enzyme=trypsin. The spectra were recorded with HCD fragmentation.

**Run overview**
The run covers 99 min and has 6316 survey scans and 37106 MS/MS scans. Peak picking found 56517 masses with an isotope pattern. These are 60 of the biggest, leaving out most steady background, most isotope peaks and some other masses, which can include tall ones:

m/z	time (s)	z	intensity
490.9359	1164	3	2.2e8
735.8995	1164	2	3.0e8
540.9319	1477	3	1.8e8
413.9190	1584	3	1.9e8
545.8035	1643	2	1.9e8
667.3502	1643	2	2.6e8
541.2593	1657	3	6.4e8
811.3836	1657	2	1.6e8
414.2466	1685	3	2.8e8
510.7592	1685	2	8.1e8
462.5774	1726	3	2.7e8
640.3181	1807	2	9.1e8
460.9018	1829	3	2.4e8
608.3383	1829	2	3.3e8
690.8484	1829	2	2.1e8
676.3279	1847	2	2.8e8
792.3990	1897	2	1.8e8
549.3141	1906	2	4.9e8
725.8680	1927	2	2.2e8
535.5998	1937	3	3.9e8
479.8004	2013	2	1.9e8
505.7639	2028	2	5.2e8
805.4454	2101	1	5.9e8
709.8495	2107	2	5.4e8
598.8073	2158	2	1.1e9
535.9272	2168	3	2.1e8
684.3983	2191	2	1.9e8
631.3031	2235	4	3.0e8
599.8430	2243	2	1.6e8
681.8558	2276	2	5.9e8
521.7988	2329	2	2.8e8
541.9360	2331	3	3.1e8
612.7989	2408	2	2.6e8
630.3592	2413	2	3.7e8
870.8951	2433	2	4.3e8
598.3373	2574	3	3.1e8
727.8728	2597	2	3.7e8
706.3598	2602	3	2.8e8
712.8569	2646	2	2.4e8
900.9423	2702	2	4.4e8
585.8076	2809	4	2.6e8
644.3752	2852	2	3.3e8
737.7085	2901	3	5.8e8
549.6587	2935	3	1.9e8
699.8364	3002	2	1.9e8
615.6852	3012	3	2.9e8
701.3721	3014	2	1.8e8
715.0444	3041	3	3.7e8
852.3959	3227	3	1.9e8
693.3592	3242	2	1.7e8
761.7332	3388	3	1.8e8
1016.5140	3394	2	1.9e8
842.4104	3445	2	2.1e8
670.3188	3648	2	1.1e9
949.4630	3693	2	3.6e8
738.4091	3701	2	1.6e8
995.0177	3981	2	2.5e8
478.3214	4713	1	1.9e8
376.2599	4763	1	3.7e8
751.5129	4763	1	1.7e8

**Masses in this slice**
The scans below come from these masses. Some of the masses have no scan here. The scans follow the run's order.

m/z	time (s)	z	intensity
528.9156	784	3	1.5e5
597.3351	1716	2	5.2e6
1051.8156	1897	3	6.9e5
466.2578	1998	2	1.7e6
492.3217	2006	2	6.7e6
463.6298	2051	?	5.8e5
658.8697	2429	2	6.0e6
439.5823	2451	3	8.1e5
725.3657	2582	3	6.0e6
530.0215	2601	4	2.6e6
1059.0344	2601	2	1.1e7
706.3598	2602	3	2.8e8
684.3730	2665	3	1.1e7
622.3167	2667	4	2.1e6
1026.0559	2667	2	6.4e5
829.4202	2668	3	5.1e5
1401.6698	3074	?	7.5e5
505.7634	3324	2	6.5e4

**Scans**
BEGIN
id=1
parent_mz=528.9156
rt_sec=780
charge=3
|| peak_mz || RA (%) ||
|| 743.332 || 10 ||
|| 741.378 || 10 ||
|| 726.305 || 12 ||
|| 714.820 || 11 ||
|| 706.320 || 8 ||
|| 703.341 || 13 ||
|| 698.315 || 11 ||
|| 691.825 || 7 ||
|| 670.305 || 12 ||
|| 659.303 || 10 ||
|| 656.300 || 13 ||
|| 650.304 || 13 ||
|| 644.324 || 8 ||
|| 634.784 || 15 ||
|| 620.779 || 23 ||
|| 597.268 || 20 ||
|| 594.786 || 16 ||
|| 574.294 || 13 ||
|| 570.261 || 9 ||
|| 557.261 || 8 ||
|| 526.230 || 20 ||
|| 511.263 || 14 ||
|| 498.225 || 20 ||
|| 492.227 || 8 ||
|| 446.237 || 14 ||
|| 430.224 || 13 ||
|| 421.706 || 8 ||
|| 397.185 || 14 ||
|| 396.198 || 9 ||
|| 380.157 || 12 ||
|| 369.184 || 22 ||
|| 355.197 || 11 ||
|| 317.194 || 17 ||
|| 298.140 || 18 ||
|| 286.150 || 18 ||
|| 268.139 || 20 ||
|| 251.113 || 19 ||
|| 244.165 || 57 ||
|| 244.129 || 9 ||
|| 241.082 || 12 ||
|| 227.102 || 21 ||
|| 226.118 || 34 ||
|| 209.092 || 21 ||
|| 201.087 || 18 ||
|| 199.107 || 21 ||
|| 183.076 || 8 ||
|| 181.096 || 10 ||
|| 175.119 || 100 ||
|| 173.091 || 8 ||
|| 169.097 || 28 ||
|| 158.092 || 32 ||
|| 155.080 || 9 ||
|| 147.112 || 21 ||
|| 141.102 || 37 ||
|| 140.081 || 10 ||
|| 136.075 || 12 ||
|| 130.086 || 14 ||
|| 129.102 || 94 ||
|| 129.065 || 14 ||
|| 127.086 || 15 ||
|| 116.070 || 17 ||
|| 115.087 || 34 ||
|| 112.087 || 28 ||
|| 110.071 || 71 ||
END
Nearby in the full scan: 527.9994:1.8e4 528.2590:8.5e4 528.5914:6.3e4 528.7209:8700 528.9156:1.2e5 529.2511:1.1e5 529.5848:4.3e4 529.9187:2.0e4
Peak labels: y1 +R (175.119), y3 +AA (317.194), y4 +E (446.237), y5 +Q (574.294), y6 +E (703.341), y7++ +R (430.224), y10++ +EAE (594.786), y11++ +E[Dehydrated] (650.304), b2 +ER (286.150), b3 +E[Dehydrated] (397.185), b4 +E (526.230), b5 +A (597.268), b6 +E (726.305), b9++ +REQ (570.261), b10++ +E (634.784), b11++ +A (670.305), y1-NH3 (158.092), y5-NH3 (557.261), y7-NH3++ (421.706), b2-H2O (268.139), b3-NH3 (380.157), a3 (369.184), a6 (698.315), R-NH3 immonium (112.087)
Putative peptide: ERE[Dehydrated]EAEREQEAAR
Estimated confidence: weak, 45%
Not ruled out: E[Dehydrated]REEAEREQEAAR [weak, 40%]
The fragments leave the site open.

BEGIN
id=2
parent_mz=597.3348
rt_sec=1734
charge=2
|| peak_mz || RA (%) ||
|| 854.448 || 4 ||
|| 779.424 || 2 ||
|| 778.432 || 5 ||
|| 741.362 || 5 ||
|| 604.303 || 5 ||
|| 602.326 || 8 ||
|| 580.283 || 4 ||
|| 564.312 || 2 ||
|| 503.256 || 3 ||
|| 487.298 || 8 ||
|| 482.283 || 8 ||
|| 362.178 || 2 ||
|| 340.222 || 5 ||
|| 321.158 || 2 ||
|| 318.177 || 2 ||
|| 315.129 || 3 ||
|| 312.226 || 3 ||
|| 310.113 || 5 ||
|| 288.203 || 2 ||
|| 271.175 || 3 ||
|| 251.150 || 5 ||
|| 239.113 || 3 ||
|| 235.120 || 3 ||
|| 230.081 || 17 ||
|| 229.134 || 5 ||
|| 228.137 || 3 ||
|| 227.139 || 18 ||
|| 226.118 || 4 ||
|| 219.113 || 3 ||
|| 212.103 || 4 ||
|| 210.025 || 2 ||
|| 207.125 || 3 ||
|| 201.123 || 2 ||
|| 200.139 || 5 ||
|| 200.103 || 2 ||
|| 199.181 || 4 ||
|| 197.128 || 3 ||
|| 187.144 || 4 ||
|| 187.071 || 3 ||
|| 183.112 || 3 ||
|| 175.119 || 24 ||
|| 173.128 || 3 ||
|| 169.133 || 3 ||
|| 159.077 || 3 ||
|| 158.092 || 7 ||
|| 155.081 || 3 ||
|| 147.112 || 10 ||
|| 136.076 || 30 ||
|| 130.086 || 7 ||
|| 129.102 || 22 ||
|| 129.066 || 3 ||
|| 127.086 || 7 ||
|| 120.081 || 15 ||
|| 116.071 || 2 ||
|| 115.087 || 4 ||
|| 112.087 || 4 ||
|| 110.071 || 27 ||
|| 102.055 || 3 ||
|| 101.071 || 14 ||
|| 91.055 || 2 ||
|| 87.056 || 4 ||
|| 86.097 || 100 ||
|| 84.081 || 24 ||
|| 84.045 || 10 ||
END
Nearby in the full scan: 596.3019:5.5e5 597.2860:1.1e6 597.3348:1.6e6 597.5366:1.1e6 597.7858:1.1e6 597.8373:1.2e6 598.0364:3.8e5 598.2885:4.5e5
Peak labels: y1 +K (147.112), y3 +GN (318.177), y5 +GQ (503.256), y6 +T (604.303), y7 +H (741.362), y8 +L (854.448), b2 +[Acetyl]-AL (227.139), b3 +I (340.222), y1-H2O (129.102), y1-NH3 (130.086), y7-H2O++ (362.178), a3 (312.226), Q-NH3 immonium (84.045), K-NH3 immonium (84.081), L/I immonium (86.097), N immonium (87.056), Q immonium (101.071), H immonium (110.071)
Putative peptide: [Acetyl]-ALILHTGQGNK
Estimated confidence: very strong, 99%
Not ruled out: none close

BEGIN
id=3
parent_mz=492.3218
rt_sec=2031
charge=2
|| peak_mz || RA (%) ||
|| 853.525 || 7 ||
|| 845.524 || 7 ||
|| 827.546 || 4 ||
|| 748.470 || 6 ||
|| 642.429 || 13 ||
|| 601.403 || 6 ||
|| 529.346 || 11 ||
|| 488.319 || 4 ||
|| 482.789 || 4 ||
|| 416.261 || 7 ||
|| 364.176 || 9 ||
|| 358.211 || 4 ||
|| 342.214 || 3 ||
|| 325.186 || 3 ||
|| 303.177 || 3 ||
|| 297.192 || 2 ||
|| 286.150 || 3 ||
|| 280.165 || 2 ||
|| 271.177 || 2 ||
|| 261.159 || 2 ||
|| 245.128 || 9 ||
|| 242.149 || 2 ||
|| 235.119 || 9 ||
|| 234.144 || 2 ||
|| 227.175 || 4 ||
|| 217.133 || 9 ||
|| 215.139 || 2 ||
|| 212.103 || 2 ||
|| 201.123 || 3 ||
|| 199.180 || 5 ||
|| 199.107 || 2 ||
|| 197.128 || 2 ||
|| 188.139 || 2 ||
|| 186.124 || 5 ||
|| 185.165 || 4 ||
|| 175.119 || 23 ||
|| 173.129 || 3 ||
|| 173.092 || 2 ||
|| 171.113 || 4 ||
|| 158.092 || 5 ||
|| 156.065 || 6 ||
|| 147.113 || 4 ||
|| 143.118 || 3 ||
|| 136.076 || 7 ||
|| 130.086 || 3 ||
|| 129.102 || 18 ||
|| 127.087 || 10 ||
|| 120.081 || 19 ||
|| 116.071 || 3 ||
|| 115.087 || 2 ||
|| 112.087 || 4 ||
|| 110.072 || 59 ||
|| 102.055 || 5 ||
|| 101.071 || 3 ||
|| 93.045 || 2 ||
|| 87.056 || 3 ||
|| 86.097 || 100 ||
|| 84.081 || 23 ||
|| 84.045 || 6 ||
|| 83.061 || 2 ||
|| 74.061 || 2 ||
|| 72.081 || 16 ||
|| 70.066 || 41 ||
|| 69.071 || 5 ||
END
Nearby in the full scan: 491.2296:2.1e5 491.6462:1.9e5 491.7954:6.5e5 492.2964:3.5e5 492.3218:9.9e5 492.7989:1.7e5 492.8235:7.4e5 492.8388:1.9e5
Peak labels: y1 +R (175.119), y2 +Q (303.177), y3 +L (416.261), y4 +L (529.346), y5 +L (642.429), b2 +IG (171.113), b3 +K[Carbamyl] (342.214), y1-NH3 (158.092), y2-NH3 (286.150), y7-NH3 (853.525), b3-NH3 (325.186), a2 (143.118), Q-NH3 immonium (84.045), L/I immonium (86.097), Q immonium (101.071), R-NH3 immonium (112.087)
Putative peptide: IGK[Carbamyl]LLLQR
Estimated confidence: strong, 90%
Not ruled out: none close

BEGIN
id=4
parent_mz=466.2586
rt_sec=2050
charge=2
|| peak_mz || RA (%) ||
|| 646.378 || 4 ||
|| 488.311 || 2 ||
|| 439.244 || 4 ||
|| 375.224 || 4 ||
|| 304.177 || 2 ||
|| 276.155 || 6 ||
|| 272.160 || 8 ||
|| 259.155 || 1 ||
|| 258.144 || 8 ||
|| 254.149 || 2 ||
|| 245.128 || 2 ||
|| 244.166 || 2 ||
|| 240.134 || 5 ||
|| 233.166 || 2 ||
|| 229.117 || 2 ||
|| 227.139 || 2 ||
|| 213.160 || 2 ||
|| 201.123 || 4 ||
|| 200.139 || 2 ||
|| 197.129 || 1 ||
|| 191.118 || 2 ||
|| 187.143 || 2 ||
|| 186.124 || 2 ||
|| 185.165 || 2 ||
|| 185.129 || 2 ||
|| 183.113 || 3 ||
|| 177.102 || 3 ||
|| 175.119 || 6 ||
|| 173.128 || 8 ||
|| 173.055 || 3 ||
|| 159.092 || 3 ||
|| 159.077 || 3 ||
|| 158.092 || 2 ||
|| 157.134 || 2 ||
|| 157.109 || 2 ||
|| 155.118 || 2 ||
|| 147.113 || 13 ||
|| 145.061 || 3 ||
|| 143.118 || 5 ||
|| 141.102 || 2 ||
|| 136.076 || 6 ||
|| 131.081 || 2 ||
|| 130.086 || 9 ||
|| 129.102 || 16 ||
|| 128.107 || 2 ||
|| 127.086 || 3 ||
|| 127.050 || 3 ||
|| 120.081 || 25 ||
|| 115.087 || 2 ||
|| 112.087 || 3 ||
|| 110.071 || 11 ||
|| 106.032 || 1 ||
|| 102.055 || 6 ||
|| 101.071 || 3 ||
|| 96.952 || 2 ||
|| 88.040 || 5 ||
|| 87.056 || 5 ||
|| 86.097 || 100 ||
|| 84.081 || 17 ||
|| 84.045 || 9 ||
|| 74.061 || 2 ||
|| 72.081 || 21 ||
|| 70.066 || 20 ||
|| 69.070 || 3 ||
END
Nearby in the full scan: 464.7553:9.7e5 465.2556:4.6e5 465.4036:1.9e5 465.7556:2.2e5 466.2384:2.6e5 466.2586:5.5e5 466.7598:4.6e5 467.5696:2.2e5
Peak labels: y1 +K (147.113), y2 +E (276.155), y3 +V (375.224), y4 +L (488.311), y6 +SA (646.378), b2 +DG (173.055), y1-H2O (129.102), y1-NH3 (130.086), a1 (88.040), a2 (145.061), a3 (258.144), internal SA-CO (131.081), internal AL-CO (157.134), internal SA (159.077), internal LS-CO (173.128), internal LS-H2O (183.113), internal AL (185.129), internal LV-CO (185.165), internal LS (201.123), internal LV (213.160), internal VE (229.117), internal LSA-H2O (254.149), internal LSA (272.160), V immonium (72.081), E-H2O immonium (84.045), K-NH3 immonium (84.081), L/I immonium (86.097), E immonium (102.055)
Putative peptide: DGLSALVEK
Estimated confidence: strong, 85%
Not ruled out: none close

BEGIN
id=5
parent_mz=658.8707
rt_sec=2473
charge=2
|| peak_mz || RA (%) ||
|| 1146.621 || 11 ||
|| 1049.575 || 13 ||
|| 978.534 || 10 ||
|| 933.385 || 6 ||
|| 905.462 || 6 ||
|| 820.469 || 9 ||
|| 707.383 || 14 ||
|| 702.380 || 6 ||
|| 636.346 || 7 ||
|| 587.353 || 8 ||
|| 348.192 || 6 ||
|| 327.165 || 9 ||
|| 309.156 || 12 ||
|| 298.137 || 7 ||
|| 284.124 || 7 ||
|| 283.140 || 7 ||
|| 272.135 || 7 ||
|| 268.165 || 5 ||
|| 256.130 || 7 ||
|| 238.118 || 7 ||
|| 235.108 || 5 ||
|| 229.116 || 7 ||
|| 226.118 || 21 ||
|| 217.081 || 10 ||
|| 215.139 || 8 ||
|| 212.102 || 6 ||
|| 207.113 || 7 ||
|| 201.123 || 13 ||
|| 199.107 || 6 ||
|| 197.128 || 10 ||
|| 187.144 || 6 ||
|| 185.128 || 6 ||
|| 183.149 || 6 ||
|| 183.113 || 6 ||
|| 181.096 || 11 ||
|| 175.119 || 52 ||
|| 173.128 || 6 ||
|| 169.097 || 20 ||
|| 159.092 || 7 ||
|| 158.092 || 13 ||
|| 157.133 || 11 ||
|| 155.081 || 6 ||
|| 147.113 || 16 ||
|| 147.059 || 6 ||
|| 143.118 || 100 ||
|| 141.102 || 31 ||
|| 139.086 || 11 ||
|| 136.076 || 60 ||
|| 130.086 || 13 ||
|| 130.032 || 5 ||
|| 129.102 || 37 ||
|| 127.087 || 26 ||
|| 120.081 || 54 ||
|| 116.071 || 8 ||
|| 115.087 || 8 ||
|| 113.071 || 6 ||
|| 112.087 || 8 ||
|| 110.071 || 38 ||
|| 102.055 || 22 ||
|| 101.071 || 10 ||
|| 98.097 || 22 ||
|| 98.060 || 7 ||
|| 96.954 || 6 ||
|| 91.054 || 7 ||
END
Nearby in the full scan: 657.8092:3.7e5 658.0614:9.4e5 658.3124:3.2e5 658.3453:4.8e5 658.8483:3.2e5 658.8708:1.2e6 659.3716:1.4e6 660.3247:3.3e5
Peak labels: y1 +R (175.119), y5 (636.346), y6 +A (707.383), y7 +I (820.469), y9 +GT (978.534), y10 +A (1049.575), y11 +P (1146.621), b2 +[Carbamidomethyl]-LP (268.165), y1-NH3 (158.092), y2-NH3 (272.135), a1 (143.118), internal PAG (226.118), internal PAGT (327.165), internal IAY (348.192), R-NH3 immonium (112.087), Y immonium (136.076)
Putative peptide: [Carbamidomethyl]-LPAGTIAYLANR
Estimated confidence: strong, 85%
Not ruled out: none close

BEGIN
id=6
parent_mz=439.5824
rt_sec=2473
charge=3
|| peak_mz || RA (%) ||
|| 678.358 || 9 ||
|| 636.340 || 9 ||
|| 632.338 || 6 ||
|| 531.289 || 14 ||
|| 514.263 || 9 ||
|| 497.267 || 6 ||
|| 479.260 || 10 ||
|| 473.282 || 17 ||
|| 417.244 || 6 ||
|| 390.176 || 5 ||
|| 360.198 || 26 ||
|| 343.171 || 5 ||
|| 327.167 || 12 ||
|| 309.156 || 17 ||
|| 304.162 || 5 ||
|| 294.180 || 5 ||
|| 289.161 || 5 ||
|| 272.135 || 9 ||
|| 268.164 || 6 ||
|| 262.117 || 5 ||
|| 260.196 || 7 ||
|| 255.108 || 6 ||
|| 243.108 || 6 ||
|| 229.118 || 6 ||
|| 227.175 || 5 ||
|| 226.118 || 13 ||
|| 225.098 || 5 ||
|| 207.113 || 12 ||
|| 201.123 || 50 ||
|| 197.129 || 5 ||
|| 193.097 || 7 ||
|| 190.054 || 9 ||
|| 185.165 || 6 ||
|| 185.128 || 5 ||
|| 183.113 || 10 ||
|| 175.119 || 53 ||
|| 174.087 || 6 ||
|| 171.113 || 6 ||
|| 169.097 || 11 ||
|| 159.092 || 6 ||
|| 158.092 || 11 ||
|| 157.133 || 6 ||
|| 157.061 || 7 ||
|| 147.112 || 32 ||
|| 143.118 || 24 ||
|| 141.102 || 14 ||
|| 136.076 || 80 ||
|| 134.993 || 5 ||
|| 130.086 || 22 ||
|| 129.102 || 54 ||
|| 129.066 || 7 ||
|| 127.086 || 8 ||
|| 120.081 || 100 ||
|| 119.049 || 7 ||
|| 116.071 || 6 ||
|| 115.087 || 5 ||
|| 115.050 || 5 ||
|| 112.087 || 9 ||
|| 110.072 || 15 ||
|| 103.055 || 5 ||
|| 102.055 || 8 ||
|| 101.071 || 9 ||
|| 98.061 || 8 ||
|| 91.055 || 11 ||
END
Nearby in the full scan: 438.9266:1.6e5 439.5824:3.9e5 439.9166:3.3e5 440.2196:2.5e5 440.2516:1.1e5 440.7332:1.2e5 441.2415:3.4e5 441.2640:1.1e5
The same neutral mass as scan 5, at another charge and at about the same time. The peaks in common include that scan's b2, y1 and y5.
Peak labels: y1 +R (175.119), y2 +N (289.161), y3 +A (360.198), y4 +L (473.282), y5 +Y (636.340), b1 +[Carbamidomethyl]-L (171.113), b2 +P (268.164), b5 +AGT (497.267), y1-NH3 (158.092), y2-NH3 (272.135), y3-NH3 (343.171), b5-H2O (479.260), a1 (143.118), internal PAG (226.118), internal PAGT (327.167), R-NH3 immonium (112.087), Y immonium (136.076)
Putative peptide: [Carbamidomethyl]-LPAGTIAYLANR
Estimated confidence: strong, 85%
Not ruled out: none close

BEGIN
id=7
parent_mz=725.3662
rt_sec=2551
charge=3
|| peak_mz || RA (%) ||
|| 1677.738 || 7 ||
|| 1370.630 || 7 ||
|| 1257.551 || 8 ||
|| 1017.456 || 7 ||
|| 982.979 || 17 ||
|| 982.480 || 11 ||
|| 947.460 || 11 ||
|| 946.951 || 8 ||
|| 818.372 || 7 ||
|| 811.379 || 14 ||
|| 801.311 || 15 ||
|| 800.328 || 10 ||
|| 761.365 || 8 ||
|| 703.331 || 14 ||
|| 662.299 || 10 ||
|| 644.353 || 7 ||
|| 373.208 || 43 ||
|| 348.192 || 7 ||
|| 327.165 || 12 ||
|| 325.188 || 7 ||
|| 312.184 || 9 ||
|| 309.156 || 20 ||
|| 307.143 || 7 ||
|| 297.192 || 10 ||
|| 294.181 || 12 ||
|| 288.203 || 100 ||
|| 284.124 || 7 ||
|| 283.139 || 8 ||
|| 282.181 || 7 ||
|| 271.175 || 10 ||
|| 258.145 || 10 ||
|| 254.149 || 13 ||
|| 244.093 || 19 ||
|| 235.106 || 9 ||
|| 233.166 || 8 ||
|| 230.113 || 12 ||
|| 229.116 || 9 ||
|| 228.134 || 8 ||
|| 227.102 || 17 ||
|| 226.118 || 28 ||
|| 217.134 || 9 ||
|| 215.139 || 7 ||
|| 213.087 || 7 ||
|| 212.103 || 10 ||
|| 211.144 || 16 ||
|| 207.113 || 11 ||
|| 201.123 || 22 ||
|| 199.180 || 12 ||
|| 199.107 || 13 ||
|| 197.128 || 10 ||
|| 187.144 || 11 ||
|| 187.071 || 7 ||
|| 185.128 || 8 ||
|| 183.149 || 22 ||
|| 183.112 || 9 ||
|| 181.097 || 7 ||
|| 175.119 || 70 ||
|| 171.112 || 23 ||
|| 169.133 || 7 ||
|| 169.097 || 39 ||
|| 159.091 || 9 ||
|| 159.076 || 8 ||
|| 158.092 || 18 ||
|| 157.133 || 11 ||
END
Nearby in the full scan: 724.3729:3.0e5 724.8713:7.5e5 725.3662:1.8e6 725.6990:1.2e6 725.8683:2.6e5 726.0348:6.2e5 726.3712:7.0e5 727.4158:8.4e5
Peak labels: y1 +R (175.119), y2 +L (288.203), y5 +NE[Carbamidomethyl]D (703.331), y6 +D (818.372), y13++ (811.379), y16++ +GTI (946.951), y17++ +A (982.480), b2 +LP (211.144), b3 +A (282.181), y1-NH3 (158.092), y2-NH3 (271.175), y10-NH3 (1257.551), y11-NH3 (1370.630), a2 (183.149), internal AGT-H2O (212.103), internal PAG (226.118), internal AGT (230.113), internal PAGT (327.165), internal IAY (348.192), y16++ 13C (947.460), y17++ 13C (982.979)
Putative peptide: LPAGTIAYLANRDDNE[Carbamidomethyl]DLR
Estimated confidence: very weak, 20%
Not ruled out: LPAGTIAYLANRDDNED[Carbamidomethyl]LR [very weak, 15%]
The fragments leave the site open.

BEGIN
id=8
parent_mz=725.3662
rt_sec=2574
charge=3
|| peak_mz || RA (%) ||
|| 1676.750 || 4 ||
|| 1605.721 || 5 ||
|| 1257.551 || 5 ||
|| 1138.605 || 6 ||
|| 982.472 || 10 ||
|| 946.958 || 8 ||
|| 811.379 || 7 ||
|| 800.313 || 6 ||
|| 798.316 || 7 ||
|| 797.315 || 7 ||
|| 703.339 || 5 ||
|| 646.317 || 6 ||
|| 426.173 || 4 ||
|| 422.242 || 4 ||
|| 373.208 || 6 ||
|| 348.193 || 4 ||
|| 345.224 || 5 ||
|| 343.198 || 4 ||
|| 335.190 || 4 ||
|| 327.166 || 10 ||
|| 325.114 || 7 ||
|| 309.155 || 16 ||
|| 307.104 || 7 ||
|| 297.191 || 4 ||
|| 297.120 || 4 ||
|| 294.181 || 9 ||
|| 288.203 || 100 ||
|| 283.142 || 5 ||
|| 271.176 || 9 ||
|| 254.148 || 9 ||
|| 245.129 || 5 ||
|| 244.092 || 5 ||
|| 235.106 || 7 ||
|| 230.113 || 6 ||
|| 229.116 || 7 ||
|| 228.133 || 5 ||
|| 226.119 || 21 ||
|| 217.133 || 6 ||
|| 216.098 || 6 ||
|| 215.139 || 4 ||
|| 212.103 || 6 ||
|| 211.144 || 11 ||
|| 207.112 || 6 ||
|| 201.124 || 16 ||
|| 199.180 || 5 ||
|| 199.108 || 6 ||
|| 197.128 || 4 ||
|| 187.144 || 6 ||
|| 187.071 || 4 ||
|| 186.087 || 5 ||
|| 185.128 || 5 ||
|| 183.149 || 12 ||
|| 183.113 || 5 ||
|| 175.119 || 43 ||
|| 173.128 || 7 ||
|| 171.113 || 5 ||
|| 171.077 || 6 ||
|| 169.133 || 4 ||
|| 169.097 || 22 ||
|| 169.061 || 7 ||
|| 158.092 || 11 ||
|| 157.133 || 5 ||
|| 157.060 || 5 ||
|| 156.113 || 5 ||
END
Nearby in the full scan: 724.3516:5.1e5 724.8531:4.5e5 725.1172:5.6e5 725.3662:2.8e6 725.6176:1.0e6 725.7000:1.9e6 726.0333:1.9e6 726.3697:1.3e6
Peak labels: y1 +R (175.119), y2 +L (288.203), y5 +NE[Carbamidomethyl]D (703.339), y13++ (811.379), y16++ +GTI (946.958), y17++ +A (982.472), b2 +LP (211.144), y1-NH3 (158.092), y2-NH3 (271.176), y10-NH3 (1257.551), b5-H2O (422.242), a2 (183.149), internal AGT-H2O (212.103), internal PAG (226.119), internal AGT (230.113), internal PAGT (327.166), internal AGTI (343.198), internal IAY (348.193)
Putative peptide: LPAGTIAYLANRDDNE[Carbamidomethyl]DLR
Estimated confidence: very weak, 10%
Not ruled out: LPAGTIAYLANRDD[Carbamidomethyl]NEDLR [very weak, 10%]; LPAGTIAYLANRD[Carbamidomethyl]DNEDLR [very weak, 10%]; LPAGTIAYLANRDDNED[Carbamidomethyl]LR [very weak, 10%]
The fragments leave the site open.

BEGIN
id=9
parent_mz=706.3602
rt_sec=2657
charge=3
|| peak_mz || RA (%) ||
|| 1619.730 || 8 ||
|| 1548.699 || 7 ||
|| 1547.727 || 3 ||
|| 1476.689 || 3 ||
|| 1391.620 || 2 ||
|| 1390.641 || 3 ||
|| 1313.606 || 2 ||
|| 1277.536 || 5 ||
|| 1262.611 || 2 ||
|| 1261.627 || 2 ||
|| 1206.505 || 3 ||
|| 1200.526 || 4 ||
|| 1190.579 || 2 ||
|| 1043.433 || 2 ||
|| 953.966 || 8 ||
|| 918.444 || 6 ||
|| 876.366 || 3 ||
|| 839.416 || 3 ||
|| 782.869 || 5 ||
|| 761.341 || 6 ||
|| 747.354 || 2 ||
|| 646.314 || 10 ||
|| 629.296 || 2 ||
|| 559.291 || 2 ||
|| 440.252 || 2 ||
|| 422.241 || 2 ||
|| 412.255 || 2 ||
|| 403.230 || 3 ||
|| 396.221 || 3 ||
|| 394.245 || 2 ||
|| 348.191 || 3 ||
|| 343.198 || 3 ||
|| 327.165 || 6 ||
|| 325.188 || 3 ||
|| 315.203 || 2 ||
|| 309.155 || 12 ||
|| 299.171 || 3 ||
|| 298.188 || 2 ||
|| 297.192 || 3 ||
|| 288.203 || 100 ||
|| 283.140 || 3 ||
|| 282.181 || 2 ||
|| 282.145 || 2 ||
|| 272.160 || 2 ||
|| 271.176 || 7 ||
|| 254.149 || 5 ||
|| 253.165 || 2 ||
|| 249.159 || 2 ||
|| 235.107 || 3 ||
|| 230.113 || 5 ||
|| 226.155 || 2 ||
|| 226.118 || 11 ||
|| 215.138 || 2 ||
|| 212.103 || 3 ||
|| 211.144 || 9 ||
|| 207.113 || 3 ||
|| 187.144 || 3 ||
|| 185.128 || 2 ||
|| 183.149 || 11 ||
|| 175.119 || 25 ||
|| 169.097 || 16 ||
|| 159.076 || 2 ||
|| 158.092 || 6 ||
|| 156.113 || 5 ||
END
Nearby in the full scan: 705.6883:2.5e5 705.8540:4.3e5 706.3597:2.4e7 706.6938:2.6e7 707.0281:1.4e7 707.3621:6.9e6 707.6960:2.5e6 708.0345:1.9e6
Peak labels: y1 +R (175.119), y2 +L (288.203), y3 +D (403.230), y5 +NE (646.314), y6 +D (761.341), y7 +D (876.366), y12++ (747.354), y13++ +A (782.869), y14++ +I (839.416), y16++ +GT (918.444), y17++ +A (953.966), b2 +LP (211.144), b3 +A (282.181), b5 +GT (440.252), y1-NH3 (158.092), y2-NH3 (271.176), y5-NH3 (629.296), y10-NH3 (1200.526), y11-NH3 (1313.606), b5-H2O (422.241), a2 (183.149), a5 (412.255), internal GT (159.076), internal PA (169.097), internal IA (185.128), internal TI-CO (187.144), internal AY-CO (207.113), internal AGT-H2O (212.103), internal TI (215.138), internal PAG (226.118), internal AGT (230.113), internal AY (235.107), internal GTI-H2O (254.149), internal GTI (272.160), internal LAN (299.171), internal PAGT (327.165), internal AGTI (343.198), internal IAY (348.191)
Putative peptide: LPAGTIAYLANRDDNEDLR
Estimated confidence: very strong, 99%
Not ruled out: none close

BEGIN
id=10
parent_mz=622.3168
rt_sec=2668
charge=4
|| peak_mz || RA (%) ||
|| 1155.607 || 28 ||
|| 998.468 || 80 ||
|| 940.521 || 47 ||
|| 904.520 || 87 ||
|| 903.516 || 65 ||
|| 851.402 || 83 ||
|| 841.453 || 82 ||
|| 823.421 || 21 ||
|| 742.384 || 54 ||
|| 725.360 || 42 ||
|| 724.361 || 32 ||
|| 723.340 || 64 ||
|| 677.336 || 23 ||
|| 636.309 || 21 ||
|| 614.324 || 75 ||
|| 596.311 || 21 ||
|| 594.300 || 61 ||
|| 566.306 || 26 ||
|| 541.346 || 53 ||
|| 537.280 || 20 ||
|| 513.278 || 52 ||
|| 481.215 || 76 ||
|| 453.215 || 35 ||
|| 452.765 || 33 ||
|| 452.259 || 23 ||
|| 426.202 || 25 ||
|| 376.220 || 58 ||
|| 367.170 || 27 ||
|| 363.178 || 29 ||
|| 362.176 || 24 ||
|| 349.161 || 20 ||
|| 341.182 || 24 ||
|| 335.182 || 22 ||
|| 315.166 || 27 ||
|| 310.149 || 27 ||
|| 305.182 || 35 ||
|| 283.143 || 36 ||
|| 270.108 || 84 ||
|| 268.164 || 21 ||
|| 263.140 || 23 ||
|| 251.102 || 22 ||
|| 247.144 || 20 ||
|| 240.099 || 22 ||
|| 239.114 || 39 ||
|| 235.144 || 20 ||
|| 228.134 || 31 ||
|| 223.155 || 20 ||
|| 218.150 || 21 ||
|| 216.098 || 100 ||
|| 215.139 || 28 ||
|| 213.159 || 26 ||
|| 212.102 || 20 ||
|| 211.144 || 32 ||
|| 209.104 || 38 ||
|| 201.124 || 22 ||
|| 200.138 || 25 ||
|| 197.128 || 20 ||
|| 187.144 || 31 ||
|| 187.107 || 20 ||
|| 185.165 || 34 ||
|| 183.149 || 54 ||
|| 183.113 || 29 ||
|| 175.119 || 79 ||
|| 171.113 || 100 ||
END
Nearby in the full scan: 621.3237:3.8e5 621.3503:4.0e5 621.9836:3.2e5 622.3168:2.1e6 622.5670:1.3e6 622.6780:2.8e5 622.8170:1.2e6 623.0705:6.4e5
Peak labels: y2 +AK (218.150), y3 +S (305.182), y4 +A (376.220), y5 +H (513.278), y6 +T (614.324), y7 +Q (742.384), y8 +V (841.453), y9 +V (940.521), y11 +SQ (1155.607), b2 +AV (171.113), b4 +SG (315.166), y2-H2O (200.138), y2-NH3 (201.124), y6-H2O (596.311), y7-NH3 (725.360), internal SGA (216.098), internal THA (310.149), internal QTH-H2O (349.161), internal QTH (367.170)
Putative peptide: AVSGAQHIEQFYSQVVQTHASAK
Estimated confidence: very strong, 99%
Not ruled out: none close

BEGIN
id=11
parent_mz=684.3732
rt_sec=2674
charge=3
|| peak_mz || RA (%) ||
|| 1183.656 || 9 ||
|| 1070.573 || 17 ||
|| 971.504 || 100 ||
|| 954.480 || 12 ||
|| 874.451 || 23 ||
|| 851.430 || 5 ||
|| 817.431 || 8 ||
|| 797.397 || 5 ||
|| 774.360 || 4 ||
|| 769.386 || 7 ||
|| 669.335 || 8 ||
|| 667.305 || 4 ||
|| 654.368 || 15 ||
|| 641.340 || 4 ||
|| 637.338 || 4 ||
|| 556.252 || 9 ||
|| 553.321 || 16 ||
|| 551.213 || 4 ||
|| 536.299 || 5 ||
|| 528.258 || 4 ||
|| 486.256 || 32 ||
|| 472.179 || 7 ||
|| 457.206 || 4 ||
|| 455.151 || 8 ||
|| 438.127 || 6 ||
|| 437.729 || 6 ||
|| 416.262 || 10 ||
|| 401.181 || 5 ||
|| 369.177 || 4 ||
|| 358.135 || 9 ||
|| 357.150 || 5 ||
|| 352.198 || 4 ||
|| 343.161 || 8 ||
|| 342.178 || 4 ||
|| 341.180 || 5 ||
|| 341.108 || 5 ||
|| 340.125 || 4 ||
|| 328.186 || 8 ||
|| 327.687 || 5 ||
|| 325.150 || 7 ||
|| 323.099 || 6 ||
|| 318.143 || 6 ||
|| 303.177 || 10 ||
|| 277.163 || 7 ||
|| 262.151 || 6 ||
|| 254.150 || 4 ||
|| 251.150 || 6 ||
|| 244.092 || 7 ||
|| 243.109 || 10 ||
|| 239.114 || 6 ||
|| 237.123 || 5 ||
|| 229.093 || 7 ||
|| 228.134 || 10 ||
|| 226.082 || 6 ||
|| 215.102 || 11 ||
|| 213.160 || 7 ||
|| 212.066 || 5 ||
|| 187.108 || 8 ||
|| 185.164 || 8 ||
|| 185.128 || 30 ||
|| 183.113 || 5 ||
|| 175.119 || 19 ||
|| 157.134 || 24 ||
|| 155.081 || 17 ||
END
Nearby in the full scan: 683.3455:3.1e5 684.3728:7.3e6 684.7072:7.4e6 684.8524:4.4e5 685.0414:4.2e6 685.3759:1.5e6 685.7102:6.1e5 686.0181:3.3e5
Peak labels: y1 +R (175.119), y2 +Q (303.177), y3 +L (416.262), y4 +H (553.321), y4++ (277.163), y5++ +T (327.687), y6 +Y (817.431), y7 +G (874.451), y7++ (437.729), y8 +P (971.504), y8++ (486.256), y9 +V (1070.573), y10 +I (1183.656), b2 +LA (185.128), b7 (769.386), y4-NH3 (536.299), y8-NH3 (954.480), b8-NH3 (851.430), a2 (157.134), internal PG (155.081), internal VI-CO (185.164), internal DV-CO (187.108), internal VI (213.160), internal DV (215.102), internal LN (228.134), internal NN (229.093), internal TH (239.114), internal NQ (243.109), internal QD (244.092), internal HL (251.150), internal VPG (254.150), internal PGY (318.143), internal DVI (328.186), internal LNN (342.178), internal QDV (343.161), internal THL (352.198), internal NNQ (357.150), internal NQD (358.135), internal NQDV (457.206), internal NNQD (472.179), internal PGYTH (556.252), internal PGYTHL (669.335)
Putative peptide: LALNNQDVIVPGYTHLQR
Estimated confidence: very strong, 99%
Not ruled out: none close

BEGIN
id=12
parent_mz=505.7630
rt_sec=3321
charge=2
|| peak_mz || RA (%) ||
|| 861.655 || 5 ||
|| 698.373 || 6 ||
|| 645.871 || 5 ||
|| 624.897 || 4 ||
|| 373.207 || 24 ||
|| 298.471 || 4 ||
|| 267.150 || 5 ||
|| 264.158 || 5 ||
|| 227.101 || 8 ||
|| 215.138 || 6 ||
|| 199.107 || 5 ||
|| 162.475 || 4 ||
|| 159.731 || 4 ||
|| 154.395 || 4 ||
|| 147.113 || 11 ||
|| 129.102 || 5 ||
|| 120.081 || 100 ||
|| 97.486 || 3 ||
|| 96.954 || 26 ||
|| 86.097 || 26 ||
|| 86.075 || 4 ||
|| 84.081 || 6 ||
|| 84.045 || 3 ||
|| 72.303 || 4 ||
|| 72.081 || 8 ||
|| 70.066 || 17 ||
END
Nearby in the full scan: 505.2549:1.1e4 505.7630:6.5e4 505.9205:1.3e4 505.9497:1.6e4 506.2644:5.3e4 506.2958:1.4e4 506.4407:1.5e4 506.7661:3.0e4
Peak labels: no ion series assigned
Putative peptide: no confident match

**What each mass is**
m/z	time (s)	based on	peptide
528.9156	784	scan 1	ERE[Dehydrated]EAEREQEAAR (site uncertain)
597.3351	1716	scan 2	[Acetyl]-ALILHTGQGNK
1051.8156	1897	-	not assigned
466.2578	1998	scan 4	DGLSALVEK
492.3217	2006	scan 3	IGK[Carbamyl]LLLQR
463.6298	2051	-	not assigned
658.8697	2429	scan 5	[Carbamidomethyl]-LPAGTIAYLANR
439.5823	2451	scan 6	[Carbamidomethyl]-LPAGTIAYLANR
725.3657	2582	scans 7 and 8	LPAGTIAYLANRDDNE[Carbamidomethyl]DLR (only a guess)
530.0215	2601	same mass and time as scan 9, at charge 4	LPAGTIAYLANRDDNEDLR
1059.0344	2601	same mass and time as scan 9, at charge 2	LPAGTIAYLANRDDNEDLR
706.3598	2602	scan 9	LPAGTIAYLANRDDNEDLR
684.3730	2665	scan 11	LALNNQDVIVPGYTHLQR
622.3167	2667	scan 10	AVSGAQHIEQFYSQVVQTHASAK
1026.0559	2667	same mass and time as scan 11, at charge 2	LALNNQDVIVPGYTHLQR
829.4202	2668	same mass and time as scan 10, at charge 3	AVSGAQHIEQFYSQVVQTHASAK
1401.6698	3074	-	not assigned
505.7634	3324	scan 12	not assigned